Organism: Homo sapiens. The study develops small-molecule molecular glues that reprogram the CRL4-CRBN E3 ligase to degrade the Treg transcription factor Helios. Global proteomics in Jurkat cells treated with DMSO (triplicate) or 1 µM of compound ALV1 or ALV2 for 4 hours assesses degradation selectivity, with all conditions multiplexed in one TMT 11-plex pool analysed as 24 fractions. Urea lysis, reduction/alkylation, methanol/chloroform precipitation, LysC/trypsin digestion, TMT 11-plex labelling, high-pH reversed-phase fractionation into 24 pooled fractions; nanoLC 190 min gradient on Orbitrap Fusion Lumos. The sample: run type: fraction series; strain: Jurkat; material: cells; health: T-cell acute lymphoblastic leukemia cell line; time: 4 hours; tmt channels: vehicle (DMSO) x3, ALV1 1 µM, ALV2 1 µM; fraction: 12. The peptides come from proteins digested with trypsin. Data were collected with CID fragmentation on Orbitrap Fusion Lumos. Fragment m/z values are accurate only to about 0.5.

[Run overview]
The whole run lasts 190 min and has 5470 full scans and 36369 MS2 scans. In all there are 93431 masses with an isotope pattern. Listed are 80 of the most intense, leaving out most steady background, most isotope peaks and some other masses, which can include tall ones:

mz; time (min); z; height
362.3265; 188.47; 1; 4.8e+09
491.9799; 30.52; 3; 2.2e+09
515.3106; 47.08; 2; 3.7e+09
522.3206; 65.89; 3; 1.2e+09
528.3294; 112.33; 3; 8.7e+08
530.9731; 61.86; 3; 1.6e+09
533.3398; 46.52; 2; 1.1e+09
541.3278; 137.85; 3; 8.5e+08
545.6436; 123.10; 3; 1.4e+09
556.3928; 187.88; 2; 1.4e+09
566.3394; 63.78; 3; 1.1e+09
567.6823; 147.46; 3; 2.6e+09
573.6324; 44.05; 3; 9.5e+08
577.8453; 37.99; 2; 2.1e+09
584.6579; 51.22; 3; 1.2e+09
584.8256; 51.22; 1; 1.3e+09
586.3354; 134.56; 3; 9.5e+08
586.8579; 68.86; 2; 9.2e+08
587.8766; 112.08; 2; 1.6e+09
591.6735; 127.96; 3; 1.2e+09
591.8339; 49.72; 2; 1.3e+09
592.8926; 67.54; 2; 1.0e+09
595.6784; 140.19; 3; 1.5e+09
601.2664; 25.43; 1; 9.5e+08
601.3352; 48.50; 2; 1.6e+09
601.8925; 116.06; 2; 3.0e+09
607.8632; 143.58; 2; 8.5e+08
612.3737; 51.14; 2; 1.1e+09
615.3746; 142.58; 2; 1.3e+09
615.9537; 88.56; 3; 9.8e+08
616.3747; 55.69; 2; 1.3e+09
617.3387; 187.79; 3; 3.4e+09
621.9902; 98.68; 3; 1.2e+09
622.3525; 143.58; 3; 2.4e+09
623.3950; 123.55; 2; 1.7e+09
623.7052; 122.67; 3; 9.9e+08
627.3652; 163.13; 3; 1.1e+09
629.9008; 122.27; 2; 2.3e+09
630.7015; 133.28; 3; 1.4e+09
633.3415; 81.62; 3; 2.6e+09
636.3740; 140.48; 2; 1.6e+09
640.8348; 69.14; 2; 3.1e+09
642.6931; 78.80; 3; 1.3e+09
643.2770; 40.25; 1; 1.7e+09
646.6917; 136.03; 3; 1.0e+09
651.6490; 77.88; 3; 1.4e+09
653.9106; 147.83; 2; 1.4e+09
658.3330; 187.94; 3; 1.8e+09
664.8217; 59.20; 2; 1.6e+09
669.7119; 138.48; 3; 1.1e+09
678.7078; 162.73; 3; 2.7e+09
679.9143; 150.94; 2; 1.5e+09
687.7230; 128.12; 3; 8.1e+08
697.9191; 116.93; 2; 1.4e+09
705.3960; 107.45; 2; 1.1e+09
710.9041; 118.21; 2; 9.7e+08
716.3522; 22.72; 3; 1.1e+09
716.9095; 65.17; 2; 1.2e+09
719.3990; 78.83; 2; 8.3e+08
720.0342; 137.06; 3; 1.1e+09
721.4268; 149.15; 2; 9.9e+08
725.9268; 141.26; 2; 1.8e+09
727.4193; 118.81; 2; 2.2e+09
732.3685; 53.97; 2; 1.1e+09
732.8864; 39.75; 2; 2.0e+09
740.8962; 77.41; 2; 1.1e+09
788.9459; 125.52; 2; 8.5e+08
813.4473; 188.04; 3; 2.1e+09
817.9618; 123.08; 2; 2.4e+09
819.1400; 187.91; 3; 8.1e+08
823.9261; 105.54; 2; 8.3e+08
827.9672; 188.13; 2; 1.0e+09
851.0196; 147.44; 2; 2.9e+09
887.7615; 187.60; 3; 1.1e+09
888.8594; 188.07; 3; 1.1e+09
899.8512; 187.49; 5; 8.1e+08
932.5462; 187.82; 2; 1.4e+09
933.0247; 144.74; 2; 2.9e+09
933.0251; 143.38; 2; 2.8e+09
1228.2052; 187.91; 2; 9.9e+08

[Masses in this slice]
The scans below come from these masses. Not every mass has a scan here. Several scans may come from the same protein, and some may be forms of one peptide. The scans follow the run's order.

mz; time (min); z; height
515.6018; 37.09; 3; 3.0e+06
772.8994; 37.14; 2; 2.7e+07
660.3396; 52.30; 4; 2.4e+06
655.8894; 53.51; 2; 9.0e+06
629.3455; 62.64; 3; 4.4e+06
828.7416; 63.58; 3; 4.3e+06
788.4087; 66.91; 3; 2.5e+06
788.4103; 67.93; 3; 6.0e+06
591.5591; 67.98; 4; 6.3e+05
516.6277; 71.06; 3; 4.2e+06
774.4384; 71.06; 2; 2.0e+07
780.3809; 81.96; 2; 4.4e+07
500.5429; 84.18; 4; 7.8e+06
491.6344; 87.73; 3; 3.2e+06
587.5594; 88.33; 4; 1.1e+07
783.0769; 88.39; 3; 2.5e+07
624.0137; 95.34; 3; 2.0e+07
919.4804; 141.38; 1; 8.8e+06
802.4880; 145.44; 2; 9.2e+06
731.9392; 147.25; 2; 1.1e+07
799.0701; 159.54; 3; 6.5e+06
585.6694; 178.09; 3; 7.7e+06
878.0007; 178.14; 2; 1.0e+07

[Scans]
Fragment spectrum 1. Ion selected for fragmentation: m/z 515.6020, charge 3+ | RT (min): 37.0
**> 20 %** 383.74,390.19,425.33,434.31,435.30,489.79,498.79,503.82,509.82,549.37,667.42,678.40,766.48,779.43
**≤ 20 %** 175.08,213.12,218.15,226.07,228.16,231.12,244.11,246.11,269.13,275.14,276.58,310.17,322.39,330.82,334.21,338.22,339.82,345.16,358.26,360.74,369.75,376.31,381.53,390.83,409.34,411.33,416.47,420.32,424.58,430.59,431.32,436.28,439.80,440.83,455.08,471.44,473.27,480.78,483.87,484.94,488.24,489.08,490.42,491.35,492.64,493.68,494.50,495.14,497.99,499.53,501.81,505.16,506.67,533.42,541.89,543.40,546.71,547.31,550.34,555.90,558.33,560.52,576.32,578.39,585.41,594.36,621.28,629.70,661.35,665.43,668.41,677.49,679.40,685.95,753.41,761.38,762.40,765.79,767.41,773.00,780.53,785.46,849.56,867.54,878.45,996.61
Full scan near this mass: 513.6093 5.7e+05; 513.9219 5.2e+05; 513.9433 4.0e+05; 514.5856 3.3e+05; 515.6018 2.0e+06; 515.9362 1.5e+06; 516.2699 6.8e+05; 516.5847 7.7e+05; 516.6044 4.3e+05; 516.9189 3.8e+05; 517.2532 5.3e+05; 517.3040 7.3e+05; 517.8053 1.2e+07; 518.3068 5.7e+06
Top hit: (+229.16)-QPPDVTENPYR - confident
Source protein: CWF19-like protein 1 (CWF19L1, Q69YN2)
What each peak is: 334.21 [b4++], 338.22 [y2], 339.82 [y5++], 358.26 [b1], 383.74 [b5++], 390.19 [y6++], 425.33 [b6-H2O++], 434.31 [b6++], 435.30 [y3], 436.28 [y3 M+1], 439.80 [y7++], 489.79 [b7-H2O++], 498.79 [b7++], 509.82 [parent-H2O+++], 549.37 [y4], 550.34 [y4 M+1], 555.90 [b8++], 594.36 [y10++], 667.42 [b4], 668.41 [b4 M+1], 678.40 [y5], 679.40 [y5 M+1], 766.48 [b5], 767.41 [b5 M+1], 779.43 [y6], 780.53 [y6 M+1], 849.56 [b6-H2O], 867.54 [b6], 878.45 [y7], 996.61 [b7]

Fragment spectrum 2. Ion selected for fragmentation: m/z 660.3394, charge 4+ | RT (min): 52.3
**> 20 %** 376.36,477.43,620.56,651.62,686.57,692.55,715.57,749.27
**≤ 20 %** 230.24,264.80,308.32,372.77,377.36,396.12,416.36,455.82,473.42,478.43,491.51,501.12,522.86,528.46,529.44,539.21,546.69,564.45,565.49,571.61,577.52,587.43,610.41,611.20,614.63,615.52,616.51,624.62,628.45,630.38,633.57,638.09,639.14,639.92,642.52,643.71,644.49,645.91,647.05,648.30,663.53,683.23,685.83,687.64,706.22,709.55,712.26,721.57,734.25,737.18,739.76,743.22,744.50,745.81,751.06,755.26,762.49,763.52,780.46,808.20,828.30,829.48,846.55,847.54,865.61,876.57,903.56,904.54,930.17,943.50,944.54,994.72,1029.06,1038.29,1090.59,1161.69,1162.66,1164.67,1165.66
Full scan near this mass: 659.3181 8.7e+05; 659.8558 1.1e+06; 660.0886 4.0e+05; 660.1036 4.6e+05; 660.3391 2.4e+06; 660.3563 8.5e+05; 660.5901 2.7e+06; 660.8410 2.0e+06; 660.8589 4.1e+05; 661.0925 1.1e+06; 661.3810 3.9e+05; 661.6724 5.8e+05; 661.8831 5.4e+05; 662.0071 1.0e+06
Top hit: (+229.16)-LEVDSHSLHGPVNDEESSTK(+229.16) - confident
Source protein: RE1-silencing transcription factor (REST, Q13127)
What each peak is: 376.36 [y1], 377.36 [y1 M+1], 477.43 [y2], 478.43 [y2 M+1], 564.45 [y3], 565.49 [y3 M+1], 620.56 [b15+++], 624.62 [b9++], 651.62 [y4], 686.57 [b4], 687.64 [b4 M+1], 692.55 [b17+++ or b11-H2O++], 721.57 [b18+++], 751.06 [b12++], 755.26 [b19+++], 780.46 [y5], 808.20 [b13++], 930.17 [b15++], 994.72 [b16++], 1038.29 [b17++]

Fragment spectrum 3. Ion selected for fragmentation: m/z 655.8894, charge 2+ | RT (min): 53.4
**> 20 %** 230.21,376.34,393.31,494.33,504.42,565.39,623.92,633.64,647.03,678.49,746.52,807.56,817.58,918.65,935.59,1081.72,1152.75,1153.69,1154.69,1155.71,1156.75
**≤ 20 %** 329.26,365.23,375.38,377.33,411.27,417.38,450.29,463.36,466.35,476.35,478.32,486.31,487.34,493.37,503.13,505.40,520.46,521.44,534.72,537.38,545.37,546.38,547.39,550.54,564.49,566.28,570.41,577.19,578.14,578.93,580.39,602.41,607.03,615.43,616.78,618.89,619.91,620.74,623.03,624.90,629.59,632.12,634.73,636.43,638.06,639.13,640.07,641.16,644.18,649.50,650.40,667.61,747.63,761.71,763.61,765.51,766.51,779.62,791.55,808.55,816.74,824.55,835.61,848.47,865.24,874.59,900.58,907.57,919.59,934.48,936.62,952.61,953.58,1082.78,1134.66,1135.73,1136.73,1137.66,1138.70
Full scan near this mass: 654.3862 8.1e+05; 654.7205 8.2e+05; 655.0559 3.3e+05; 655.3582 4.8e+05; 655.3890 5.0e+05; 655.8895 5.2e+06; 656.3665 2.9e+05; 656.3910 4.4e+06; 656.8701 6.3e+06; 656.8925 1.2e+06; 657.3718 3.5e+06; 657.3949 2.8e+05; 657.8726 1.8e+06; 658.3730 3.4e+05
Top hit: (+229.16)-YTALEQK(+229.16) - confident
Source protein: Centromere protein F (CENPF, P49454)
What each peak is: 365.23 [a1], 376.34 [y1], 377.33 [y1 M+1], 393.31 [b1], 466.35 [a2], 476.35 [b2-H2O], 487.34 [y2-NH3], 494.33 [b2], 504.42 [y2], 505.40 [y2 M+1], 537.38 [a3], 547.39 [b3-H2O], 565.39 [b3], 566.28 [b3 M+1], 615.43 [y3-H2O], 633.64 [y3], 634.73 [y3 M+1], 647.03 [parent-H2O++], 678.49 [b4], 746.52 [y4], 747.63 [y4 M+1], 807.56 [b5], 808.55 [b5 M+1], 817.58 [y5], 900.58 [y6-H2O], 907.57 [a6], 918.65 [y6], 919.59 [y6 M+1], 935.59 [b6], 936.62 [b6 M+1]

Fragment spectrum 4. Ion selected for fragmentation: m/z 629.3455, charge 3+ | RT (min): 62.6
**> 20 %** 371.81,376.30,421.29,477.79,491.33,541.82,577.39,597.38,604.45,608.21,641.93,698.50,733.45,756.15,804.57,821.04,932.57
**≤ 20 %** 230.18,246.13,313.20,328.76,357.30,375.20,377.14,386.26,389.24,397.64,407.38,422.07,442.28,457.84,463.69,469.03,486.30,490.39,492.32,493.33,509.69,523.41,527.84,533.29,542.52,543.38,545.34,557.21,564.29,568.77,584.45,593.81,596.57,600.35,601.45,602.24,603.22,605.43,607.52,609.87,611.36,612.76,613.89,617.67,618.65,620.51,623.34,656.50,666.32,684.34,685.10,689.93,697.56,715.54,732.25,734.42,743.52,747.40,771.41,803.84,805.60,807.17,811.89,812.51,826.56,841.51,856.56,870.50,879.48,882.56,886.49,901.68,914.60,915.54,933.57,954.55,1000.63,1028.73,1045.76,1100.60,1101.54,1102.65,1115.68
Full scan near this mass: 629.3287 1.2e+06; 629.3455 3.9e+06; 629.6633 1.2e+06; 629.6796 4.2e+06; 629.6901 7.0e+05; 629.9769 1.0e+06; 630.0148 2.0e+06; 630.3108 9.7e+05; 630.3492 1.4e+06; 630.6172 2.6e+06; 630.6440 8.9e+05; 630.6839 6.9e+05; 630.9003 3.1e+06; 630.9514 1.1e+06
Top hit: (+229.16)-NM(+15.99)HNVLQAELDK(+229.16) - confident
Source protein: Centromere protein F (CENPF, P49454)
What each peak is: 371.81 [b4++], 376.30 [y1], 377.14 [y1 M+1], 421.29 [b5++], 477.79 [b6++], 491.33 [y2 or b2], 541.82 [b7++], 577.39 [b8++], 600.35 [a3], 604.45 [y3], 605.43 [y3 M+1], 611.36 [b3-NH3], 641.93 [b9++], 698.50 [y10++ or b10++], 733.45 [y4], 734.42 [y4 M+1], 756.15 [b11++], 804.57 [y5], 805.60 [y5 M+1], 841.51 [b5], 932.57 [y6], 933.57 [y6 M+1], 954.55 [b6], 1045.76 [y7]

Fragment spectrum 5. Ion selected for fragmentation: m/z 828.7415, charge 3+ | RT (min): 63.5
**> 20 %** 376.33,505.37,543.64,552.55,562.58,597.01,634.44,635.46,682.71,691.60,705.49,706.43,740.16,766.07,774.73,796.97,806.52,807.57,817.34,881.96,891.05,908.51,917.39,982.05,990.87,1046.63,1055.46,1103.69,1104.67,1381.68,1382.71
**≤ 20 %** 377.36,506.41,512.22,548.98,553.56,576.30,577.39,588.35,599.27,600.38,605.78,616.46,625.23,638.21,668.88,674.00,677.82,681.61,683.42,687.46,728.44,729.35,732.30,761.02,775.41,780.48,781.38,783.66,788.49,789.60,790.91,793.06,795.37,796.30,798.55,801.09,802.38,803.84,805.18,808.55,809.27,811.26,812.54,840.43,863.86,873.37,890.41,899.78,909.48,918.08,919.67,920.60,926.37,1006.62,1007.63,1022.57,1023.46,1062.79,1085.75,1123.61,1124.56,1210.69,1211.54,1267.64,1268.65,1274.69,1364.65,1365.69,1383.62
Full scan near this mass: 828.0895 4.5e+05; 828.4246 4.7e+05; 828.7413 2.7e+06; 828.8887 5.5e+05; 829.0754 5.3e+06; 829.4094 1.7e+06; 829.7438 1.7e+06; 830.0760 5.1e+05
Top hit: (+229.16)-C(+57.02)GEGFQNTSGNPSLTAEEK(+229.16) - confident
Source protein: DNA repair-scaffolding protein (SPIDR, Q14159)
What each peak is: 376.33 [y1], 377.36 [y1 M+1], 505.37 [y2], 506.41 [y2 M+1], 552.55 [y8++], 576.30 [b3], 577.39 [b3 M+1], 597.01 [b9-H2O++], 605.78 [b9++], 616.46 [y3-H2O], 634.44 [y3], 635.46 [y3 M+1], 638.21 [y10++], 681.61 [y11++], 687.46 [y4-H2O], 691.60 [b11++], 705.49 [y4], 706.43 [y4 M+1], 732.30 [y12++], 740.16 [b12++], 783.66 [b13++], 788.49 [y5-H2O], 806.52 [y5], 807.57 [y5 M+1], 890.41 [b15++ or b6-H2O], 908.51 [b6], 909.48 [b6 M+1], 919.67 [y6], 920.60 [y6 M+1], 926.37 [b16++ or y15++], 1006.62 [y7], 1022.57 [b7], 1055.46 [b18++], 1103.69 [y8], 1104.67 [y8 M+1], 1123.61 [b8], 1210.69 [b9], 1211.54 [b9 M+1], 1267.64 [b10], 1268.65 [b10 M+1], 1274.69 [y10], 1364.65 [b11-NH3], 1381.68 [b11]

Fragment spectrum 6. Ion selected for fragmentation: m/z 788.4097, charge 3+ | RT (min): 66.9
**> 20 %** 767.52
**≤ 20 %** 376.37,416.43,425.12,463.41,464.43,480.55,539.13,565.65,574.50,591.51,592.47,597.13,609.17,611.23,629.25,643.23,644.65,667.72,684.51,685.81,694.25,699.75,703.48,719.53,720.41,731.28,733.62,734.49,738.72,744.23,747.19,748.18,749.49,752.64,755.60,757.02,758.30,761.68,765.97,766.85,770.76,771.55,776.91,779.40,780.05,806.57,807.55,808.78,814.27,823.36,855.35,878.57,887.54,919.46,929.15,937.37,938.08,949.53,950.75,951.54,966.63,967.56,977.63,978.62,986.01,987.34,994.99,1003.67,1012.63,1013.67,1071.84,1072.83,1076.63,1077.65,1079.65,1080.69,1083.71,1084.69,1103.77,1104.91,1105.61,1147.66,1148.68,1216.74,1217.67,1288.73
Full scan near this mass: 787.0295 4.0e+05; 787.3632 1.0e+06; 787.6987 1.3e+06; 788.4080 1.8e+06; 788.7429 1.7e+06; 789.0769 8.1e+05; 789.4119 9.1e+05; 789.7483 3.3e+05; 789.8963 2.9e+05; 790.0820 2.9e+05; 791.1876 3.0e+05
Top hit: (+229.16)-EM(+15.99)LETQVAHLC(+57.02)SQQSK(+229.16) - confident
Source protein: Centromere protein F (CENPF, P49454)
What each peak is: 376.37 [y1], 463.41 [y2], 464.43 [y2 M+1], 609.17 [y8++], 643.23 [b9++], 644.65 [y9++], 699.75 [b10++], 719.53 [y4], 806.57 [y5], 807.55 [y5 M+1], 966.63 [y6], 967.56 [y6 M+1], 977.63 [b6], 978.62 [b6 M+1], 1076.63 [b7], 1077.65 [b7 M+1], 1079.65 [y7], 1080.69 [y7 M+1], 1147.66 [b8], 1148.68 [b8 M+1], 1216.74 [y8]

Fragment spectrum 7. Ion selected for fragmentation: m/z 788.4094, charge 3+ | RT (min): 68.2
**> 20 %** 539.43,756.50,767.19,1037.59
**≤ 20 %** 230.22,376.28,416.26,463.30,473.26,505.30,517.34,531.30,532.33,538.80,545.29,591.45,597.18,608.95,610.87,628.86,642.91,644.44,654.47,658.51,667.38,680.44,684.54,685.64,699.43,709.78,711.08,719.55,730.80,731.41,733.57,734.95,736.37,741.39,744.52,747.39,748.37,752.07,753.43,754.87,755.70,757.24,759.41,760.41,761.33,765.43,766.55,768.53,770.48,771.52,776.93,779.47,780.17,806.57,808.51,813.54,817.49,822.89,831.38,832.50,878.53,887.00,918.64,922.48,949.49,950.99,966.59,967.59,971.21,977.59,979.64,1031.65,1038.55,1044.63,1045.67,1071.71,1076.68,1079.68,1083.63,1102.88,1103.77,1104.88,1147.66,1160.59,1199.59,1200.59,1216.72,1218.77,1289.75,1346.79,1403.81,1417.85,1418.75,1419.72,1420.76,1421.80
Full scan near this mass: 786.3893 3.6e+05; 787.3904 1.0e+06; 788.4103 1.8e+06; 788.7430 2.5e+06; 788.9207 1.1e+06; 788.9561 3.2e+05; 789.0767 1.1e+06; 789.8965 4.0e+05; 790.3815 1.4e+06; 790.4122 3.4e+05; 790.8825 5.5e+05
The same precursor as scan 6. Recurring here: that scan's y1, y4, y5, y6, y7, y8, y8++ and y9++.
Top hit: (+229.16)-EM(+15.99)LETQVAHLC(+57.02)SQQSK(+229.16) - confident
Source protein: Centromere protein F (CENPF, P49454)
What each peak is: 376.28 [y1], 539.43 [y12+++], 608.95 [y8++], 642.91 [b9++], 644.44 [y9++], 699.43 [b10++], 719.55 [y4], 779.47 [b11++], 806.57 [y5], 887.00 [b13++], 950.99 [b14++], 966.59 [y6], 967.59 [y6 M+1], 1076.68 [b7], 1079.68 [y7], 1147.66 [b8], 1216.72 [y8]

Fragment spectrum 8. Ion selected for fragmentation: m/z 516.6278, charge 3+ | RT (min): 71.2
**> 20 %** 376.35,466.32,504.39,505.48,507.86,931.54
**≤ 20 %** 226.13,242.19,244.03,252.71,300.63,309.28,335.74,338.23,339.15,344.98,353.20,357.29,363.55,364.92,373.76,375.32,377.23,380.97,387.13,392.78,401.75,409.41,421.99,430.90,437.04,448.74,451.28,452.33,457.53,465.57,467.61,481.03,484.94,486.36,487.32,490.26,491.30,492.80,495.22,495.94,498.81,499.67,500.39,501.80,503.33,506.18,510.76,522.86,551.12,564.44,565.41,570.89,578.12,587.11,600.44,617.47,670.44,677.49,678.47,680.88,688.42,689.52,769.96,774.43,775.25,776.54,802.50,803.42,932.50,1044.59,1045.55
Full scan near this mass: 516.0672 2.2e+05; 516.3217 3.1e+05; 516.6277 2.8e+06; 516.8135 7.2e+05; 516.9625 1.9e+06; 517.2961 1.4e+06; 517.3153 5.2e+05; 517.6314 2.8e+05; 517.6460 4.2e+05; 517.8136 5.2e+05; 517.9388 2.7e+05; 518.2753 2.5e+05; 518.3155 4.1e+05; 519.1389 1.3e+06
Top hit: (+229.16)-EN(+0.98)LTNELQK(+229.16) - probable
Source protein: Centromere protein F (CENPF, P49454)
What each peak is: 252.71 [y2++], 309.28 [y3++], 344.98 [b4++], 373.76 [y4++], 376.35 [y1], 377.23 [y1 M+1], 392.78 [b5-H2O++], 401.75 [b5++], 430.90 [y5++], 457.53 [b6-H2O++], 466.32 [b6++], 486.36 [y2-H2O], 487.32 [y2-NH3], 504.39 [y2], 505.48 [y2 M+1], 522.86 [b7++], 587.11 [b8++ or y8-NH3++], 617.47 [y3], 688.42 [b4], 689.52 [b4 M+1], 802.50 [b5], 803.42 [b5 M+1], 931.54 [b6], 932.50 [b6 M+1], 1044.59 [b7], 1045.55 [b7 M+1]

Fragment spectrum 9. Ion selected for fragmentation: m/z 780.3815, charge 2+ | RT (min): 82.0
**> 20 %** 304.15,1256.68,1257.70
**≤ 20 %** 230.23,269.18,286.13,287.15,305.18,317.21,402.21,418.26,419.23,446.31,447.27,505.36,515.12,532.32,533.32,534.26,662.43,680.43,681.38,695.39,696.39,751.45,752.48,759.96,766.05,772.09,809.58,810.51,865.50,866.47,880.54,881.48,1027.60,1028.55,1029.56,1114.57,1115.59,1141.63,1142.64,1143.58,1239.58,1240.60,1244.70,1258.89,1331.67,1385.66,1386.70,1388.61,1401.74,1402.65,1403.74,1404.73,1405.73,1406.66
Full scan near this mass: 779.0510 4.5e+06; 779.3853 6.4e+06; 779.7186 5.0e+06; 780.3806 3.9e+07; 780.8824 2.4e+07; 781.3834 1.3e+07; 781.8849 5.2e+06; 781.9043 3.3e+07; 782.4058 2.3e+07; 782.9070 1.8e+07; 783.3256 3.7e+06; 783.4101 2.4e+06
Top hit: (+229.16)-SESFANYIDER - confident
Source protein: Centromere protein F (CENPF, P49454)
What each peak is: 287.15 [y2-NH3], 304.15 [y2], 317.21 [b1], 418.26 [a2], 446.31 [b2], 447.27 [b2 M+1], 505.36 [a3], 532.32 [y4], 533.32 [b3], 662.43 [b4-H2O], 680.43 [b4], 751.45 [b5], 865.50 [b6], 880.54 [y7], 1028.55 [b7], 1114.57 [y9], 1141.63 [b8], 1239.58 [b9-NH3], 1256.68 [b9], 1385.66 [b10]

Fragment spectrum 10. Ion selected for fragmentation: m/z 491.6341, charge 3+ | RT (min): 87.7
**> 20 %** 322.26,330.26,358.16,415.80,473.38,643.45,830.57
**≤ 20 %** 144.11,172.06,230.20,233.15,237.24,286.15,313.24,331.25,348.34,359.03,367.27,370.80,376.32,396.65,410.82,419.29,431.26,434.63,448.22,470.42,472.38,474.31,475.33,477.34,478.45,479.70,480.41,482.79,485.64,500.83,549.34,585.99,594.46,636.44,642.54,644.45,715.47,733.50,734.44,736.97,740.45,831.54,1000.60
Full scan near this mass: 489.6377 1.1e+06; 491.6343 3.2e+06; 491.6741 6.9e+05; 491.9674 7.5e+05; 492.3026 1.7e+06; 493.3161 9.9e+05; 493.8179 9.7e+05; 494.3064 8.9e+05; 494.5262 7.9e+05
Top hit: (+229.16)-GLENPLFPK(+229.16) - likely / (+42.01)-M(+15.99)SVPVAPK(+229.16)K(+229.16) - unlikely
The fragments do not clearly separate these candidates.
What each peak is for the first candidate: 237.24 [y2++], 313.24 [b4-H2O++], 322.26 [b4++], 358.16 [y1-H2O or y4-H2O++], 367.27 [y4++], 370.80 [b5++], 376.32 [y1], 415.80 [y5++], 473.38 [y2], 474.31 [y2 M+1], 485.64 [parent-H2O+++], 500.83 [b7++], 643.45 [b4], 644.45 [b4 M+1], 733.50 [y4], 734.44 [y4 M+1], 740.45 [b5], 830.57 [y5], 831.54 [y5 M+1], 1000.60 [b7]

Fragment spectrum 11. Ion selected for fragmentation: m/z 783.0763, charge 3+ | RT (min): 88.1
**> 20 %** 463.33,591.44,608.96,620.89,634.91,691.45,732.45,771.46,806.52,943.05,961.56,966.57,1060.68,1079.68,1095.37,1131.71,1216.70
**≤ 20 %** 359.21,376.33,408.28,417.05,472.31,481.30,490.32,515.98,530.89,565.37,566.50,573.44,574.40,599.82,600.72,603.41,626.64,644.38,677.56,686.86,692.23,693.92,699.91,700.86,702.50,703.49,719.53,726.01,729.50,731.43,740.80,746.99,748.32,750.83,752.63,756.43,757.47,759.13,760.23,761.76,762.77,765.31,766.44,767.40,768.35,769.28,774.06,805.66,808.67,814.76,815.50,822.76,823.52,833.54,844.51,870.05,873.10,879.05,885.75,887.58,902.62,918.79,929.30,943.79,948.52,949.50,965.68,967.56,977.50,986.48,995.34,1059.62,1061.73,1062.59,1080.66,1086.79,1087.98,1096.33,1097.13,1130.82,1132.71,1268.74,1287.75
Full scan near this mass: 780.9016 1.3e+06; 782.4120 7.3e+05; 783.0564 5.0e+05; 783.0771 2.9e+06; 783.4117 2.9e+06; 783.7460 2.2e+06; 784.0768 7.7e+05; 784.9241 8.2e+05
Against scan 7, this peptide measures about 16.00 Da lighter. The peaks in common include that scan's y1, y4, y5, y6, y7, y8, y8++ and y9++. Shifted by that mass, divided by the ion's charge: that scan's b7 to 1060.68, b8 to 1131.71, b9++ to 634.91, b10++ to 691.45, b11++ to 771.46.
Top hit: (+229.16)-EMLETQVAHLC(+57.02)SQQSK(+229.16) - confident
Source protein: Centromere protein F (CENPF, P49454)
What each peak is: 359.21 [b1], 376.33 [y1], 463.33 [y2], 472.31 [b2-H2O], 490.32 [b2], 530.89 [b7++], 573.44 [y3-H2O], 574.40 [y3-NH3], 591.44 [y3], 603.41 [b3], 608.96 [y8++], 634.91 [b9++], 644.38 [y9++], 691.45 [b10++], 693.92 [y10++], 702.50 [y4-NH3], 719.53 [y4], 732.45 [b4], 771.46 [b11++], 806.52 [y5], 808.67 [y12++], 833.54 [b5], 870.05 [b13-H2O++], 873.10 [y13++], 879.05 [b13++], 943.05 [b14++], 948.52 [y6-H2O], 949.50 [y6-NH3], 961.56 [b6], 966.57 [y6], 967.56 [y6 M+1], 995.34 [y15++], 1060.68 [b7], 1061.73 [b7 M+1], 1062.59 [y7-NH3], 1079.68 [y7], 1080.66 [y7 M+1], 1131.71 [b8], 1132.71 [b8 M+1], 1216.70 [y8], 1268.74 [b9], 1287.75 [y9]

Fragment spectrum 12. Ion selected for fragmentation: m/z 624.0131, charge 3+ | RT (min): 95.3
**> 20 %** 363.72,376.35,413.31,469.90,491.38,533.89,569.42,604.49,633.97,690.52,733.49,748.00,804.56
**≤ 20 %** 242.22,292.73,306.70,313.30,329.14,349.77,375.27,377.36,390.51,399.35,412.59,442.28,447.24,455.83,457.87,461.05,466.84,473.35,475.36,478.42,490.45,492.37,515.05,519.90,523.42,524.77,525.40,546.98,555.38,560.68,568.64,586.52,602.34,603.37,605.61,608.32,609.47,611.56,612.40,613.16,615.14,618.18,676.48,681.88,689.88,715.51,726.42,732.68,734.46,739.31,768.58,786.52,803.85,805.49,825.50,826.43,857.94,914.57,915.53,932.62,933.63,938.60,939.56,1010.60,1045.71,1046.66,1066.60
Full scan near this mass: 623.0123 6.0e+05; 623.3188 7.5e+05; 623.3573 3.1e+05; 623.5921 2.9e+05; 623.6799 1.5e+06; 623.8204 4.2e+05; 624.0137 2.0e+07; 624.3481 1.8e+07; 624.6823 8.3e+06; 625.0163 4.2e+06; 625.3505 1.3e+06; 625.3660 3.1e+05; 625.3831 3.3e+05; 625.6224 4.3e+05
Compared with scan 4, this peptide measures about 16.00 Da lighter. Recurring here: scan 4's y1, y3, y4, y5, y6 and y7. Shifted by that mass, divided by the ion's charge: that scan's b4++ to 363.72, b5 to 825.50, b5++ to 413.31, b6 to 938.60, b6++ to 469.90.
Top hit: (+229.16)-NMHNVLQAELDK(+229.16) - confident
Source protein: Centromere protein F (CENPF, P49454)
What each peak is: 306.70 [b3++], 363.72 [b4++], 376.35 [y1], 377.36 [y1 M+1], 413.31 [b5++], 457.87 [y6-H2O++], 466.84 [y6++], 469.90 [b6++], 475.36 [b2], 491.38 [y2], 492.37 [y2 M+1], 523.42 [y7++], 533.89 [b7++], 569.42 [b8++], 604.49 [y3], 605.61 [y3 M+1], 612.40 [b3], 633.97 [b9++], 690.52 [b10++], 715.51 [y4-H2O], 726.42 [b4], 733.49 [y4], 734.46 [y4 M+1], 748.00 [b11++], 804.56 [y5], 805.49 [y5 M+1], 825.50 [b5], 826.43 [b5 M+1], 914.57 [y6-H2O], 915.53 [y6-NH3], 932.62 [y6], 933.63 [y6 M+1], 938.60 [b6], 939.56 [b6 M+1], 1045.71 [y7], 1046.66 [y7 M+1]

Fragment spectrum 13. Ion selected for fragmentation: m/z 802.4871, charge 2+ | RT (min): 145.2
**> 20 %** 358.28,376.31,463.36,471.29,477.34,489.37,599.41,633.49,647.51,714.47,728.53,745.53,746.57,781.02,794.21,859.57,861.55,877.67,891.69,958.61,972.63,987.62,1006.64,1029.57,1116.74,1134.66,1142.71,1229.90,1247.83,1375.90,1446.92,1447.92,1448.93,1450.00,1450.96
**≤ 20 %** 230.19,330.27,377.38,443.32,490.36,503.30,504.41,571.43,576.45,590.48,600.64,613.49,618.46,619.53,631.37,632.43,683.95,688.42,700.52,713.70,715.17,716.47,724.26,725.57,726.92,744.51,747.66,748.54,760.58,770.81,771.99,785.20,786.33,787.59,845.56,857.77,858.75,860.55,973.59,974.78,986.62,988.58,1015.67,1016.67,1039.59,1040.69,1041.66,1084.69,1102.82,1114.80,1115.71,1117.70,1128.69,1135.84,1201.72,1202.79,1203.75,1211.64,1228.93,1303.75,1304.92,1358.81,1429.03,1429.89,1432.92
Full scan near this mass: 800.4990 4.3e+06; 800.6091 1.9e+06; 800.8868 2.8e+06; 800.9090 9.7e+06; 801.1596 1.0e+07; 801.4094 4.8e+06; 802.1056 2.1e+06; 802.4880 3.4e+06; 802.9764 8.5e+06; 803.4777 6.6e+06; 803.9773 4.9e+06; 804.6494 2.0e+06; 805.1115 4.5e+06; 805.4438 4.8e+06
Top hit: (+229.16)-ATTQILEELK(+229.16) - probable
Source protein: Centromere protein F (CENPF, P49454)
What each peak is: 358.28 [y1-H2O], 376.31 [y1], 377.38 [y1 M+1], 471.29 [y2-H2O], 489.37 [y2], 490.36 [y2 M+1], 503.30 [b3], 613.49 [b4-H2O], 618.46 [y3], 631.37 [b4], 632.43 [b4 M+1], 716.47 [a5], 744.51 [b5], 857.77 [b6], 958.61 [a7], 986.62 [b7], 1084.69 [y7-NH3], 1115.71 [b8], 1202.79 [y8], 1211.64 [b9-NH3], 1228.93 [b9], 1303.75 [y9]

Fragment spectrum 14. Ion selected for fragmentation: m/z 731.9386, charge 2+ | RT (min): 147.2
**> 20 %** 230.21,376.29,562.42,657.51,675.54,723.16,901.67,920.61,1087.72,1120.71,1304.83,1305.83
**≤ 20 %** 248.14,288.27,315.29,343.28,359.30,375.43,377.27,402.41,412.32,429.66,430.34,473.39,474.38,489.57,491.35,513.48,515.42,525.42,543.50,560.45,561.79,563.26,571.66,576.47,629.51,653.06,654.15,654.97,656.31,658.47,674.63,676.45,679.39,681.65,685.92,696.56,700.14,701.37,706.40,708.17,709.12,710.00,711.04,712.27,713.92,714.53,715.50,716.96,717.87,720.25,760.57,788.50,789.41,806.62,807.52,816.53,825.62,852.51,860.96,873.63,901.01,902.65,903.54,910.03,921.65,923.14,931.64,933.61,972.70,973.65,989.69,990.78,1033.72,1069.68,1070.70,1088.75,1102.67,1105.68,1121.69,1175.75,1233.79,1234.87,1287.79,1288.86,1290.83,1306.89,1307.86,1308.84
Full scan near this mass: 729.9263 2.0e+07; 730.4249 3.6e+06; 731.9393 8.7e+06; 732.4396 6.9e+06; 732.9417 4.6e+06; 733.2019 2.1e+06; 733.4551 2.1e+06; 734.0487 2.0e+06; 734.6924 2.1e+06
Top hit: (+229.16)-ISINMLADK(+229.16) - confident
Source protein: Eukaryotic translation initiation factor 3 subunit E (EIF3E, P60228)
What each peak is: 315.29 [a1], 343.28 [b1], 359.30 [y1-NH3], 376.29 [y1], 377.27 [y1 M+1], 412.32 [b2-H2O], 430.34 [b2], 473.39 [y2-H2O], 491.35 [y2], 515.42 [a3], 525.42 [b3-H2O], 543.50 [b3], 562.42 [y3], 563.26 [y3 M+1], 657.51 [b4], 675.54 [y4], 676.45 [y4 M+1], 723.16 [parent-H2O++], 760.57 [a5], 788.50 [b5], 789.41 [b5 M+1], 806.62 [y5], 807.52 [y5 M+1], 901.67 [b6], 903.54 [y6-NH3], 920.61 [y6], 921.65 [y6 M+1], 972.70 [b7], 973.65 [b7 M+1], 1033.72 [y7], 1087.72 [b8], 1088.75 [b8 M+1], 1102.67 [y8-H2O], 1120.71 [y8], 1121.69 [y8 M+1]

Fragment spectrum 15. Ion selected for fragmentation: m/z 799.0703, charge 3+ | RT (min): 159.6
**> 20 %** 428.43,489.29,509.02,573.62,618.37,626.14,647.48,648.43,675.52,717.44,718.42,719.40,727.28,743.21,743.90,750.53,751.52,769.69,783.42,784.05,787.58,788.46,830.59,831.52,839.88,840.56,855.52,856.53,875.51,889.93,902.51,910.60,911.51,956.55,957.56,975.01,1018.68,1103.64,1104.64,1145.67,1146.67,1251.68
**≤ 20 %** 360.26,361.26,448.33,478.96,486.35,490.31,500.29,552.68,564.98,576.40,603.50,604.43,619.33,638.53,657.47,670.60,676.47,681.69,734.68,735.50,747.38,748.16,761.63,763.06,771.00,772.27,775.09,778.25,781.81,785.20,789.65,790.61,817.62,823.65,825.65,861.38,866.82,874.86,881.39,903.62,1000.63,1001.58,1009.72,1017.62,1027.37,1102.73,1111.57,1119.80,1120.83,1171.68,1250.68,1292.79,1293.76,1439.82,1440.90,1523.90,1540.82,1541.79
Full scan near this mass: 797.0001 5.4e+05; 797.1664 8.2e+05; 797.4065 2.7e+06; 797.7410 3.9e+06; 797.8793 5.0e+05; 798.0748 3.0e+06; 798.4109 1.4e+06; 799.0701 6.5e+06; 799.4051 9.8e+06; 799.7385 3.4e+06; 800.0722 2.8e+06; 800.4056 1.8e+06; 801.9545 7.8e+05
Top hit: (+229.16)-LSSSALNNEFFTHAAQSWR - confident
Source protein: Polycomb group protein ASXL1 (ASXL1, Q8IXJ9)
What each peak is: 428.43 [y7++], 448.33 [y3], 478.96 [y8++], 489.29 [a3], 552.68 [y9++], 573.62 [b9++], 576.40 [y4], 604.43 [b4], 626.14 [y10++], 647.48 [y5], 648.43 [y5 M+1], 657.47 [b5-H2O], 675.52 [b5], 676.47 [b5 M+1], 718.42 [y6], 719.40 [y6 M+1], 747.38 [y12++], 771.00 [b12++], 788.46 [b6], 789.65 [b6 M+1], 830.59 [b13-H2O++], 839.88 [b13++], 855.52 [y7], 902.51 [b7], 903.62 [b7 M+1], 910.60 [b15++], 956.55 [y8], 1027.37 [y18++], 1103.64 [y9], 1104.64 [y9 M+1], 1145.67 [b9], 1146.67 [b9 M+1], 1250.68 [y10], 1292.79 [b10], 1293.76 [b10 M+1], 1439.82 [b11], 1540.82 [b12]

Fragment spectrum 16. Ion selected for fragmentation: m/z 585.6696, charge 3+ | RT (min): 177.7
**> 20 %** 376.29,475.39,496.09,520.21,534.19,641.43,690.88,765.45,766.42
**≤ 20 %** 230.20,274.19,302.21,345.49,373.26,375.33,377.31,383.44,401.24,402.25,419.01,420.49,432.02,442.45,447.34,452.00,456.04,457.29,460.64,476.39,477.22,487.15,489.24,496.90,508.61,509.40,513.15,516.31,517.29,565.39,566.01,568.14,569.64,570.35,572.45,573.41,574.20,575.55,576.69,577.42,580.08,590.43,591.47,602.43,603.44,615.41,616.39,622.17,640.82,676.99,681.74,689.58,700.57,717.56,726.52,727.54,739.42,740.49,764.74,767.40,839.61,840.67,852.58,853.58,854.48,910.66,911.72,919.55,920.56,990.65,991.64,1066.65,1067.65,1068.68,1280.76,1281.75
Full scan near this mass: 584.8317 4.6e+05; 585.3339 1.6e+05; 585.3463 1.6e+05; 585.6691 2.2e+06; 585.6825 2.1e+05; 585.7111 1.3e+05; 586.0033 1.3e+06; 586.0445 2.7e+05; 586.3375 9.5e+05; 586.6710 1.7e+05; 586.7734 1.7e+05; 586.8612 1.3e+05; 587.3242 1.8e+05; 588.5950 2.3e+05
Top hit: (+229.16)-VC(+57.02)LYPGFVDVK(+229.16) - confident
Source protein: Alpha-ketoglutarate-dependent dioxygenase alkB homolog 3 (ALKBH3, Q96Q83)
What each peak is: 376.29 [y1], 377.31 [y1 M+1], 419.01 [y5++], 475.39 [y2], 476.39 [y2 M+1], 496.09 [y7++], 534.19 [b7++], 572.45 [y3-H2O], 577.42 [y8++], 590.43 [y3], 602.43 [b3], 603.44 [b3 M+1], 640.82 [b9++], 689.58 [y4], 765.45 [b4], 919.55 [b6], 990.65 [y7], 1066.65 [b7]

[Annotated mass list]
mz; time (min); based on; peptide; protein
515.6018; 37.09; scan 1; (+229.16)-QPPDVTENPYR; CWF19L1
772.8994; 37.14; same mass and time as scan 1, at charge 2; (+229.16)-QPPDVTENPYR; CWF19L1
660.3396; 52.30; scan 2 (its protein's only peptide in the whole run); (+229.16)-LEVDSHSLHGPVNDEESSTK(+229.16); REST (rests on one peptide)
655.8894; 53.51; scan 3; (+229.16)-YTALEQK(+229.16); CENPF
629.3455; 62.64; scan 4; (+229.16)-NM(+15.99)HNVLQAELDK(+229.16); CENPF
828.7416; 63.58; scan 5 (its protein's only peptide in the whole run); (+229.16)-C(+57.02)GEGFQNTSGNPSLTAEEK(+229.16); SPIDR (rests on one peptide)
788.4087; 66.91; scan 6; (+229.16)-EM(+15.99)LETQVAHLC(+57.02)SQQSK(+229.16); CENPF
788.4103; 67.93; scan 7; (+229.16)-EM(+15.99)LETQVAHLC(+57.02)SQQSK(+229.16); CENPF
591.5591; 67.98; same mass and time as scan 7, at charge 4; (+229.16)-EM(+15.99)LETQVAHLC(+57.02)SQQSK(+229.16); CENPF
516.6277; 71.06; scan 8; (+229.16)-EN(+0.98)LTNELQK(+229.16); CENPF
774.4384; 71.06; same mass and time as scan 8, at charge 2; (+229.16)-EN(+0.98)LTNELQK(+229.16); CENPF
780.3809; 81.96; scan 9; (+229.16)-SESFANYIDER; CENPF
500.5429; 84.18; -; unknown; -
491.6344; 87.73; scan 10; (+229.16)-GLENPLFPK(+229.16) (uncertain); -
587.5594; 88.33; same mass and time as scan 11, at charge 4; (+229.16)-EMLETQVAHLC(+57.02)SQQSK(+229.16); CENPF
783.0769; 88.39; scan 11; (+229.16)-EMLETQVAHLC(+57.02)SQQSK(+229.16); CENPF
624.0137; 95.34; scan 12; (+229.16)-NMHNVLQAELDK(+229.16); CENPF
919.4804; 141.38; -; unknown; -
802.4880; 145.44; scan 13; (+229.16)-ATTQILEELK(+229.16); CENPF
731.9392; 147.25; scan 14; (+229.16)-ISINMLADK(+229.16); EIF3E
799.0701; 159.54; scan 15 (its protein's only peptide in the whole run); (+229.16)-LSSSALNNEFFTHAAQSWR; ASXL1 (rests on one peptide)
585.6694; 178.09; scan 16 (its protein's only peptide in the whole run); (+229.16)-VC(+57.02)LYPGFVDVK(+229.16); ALKBH3 (rests on one peptide)
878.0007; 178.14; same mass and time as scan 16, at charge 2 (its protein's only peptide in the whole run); (+229.16)-VC(+57.02)LYPGFVDVK(+229.16); ALKBH3 (rests on one peptide)

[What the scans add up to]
- Scans 3, 4, 6, 7, 8, 9, 11, 12 and 13: 6 peptides of Centromere protein F (CENPF, P49454). These scans cover residues 357-363, 430-441, 997-1007, 2395-2403, 2762-2771 and 2879-2894 of its 3114 residues.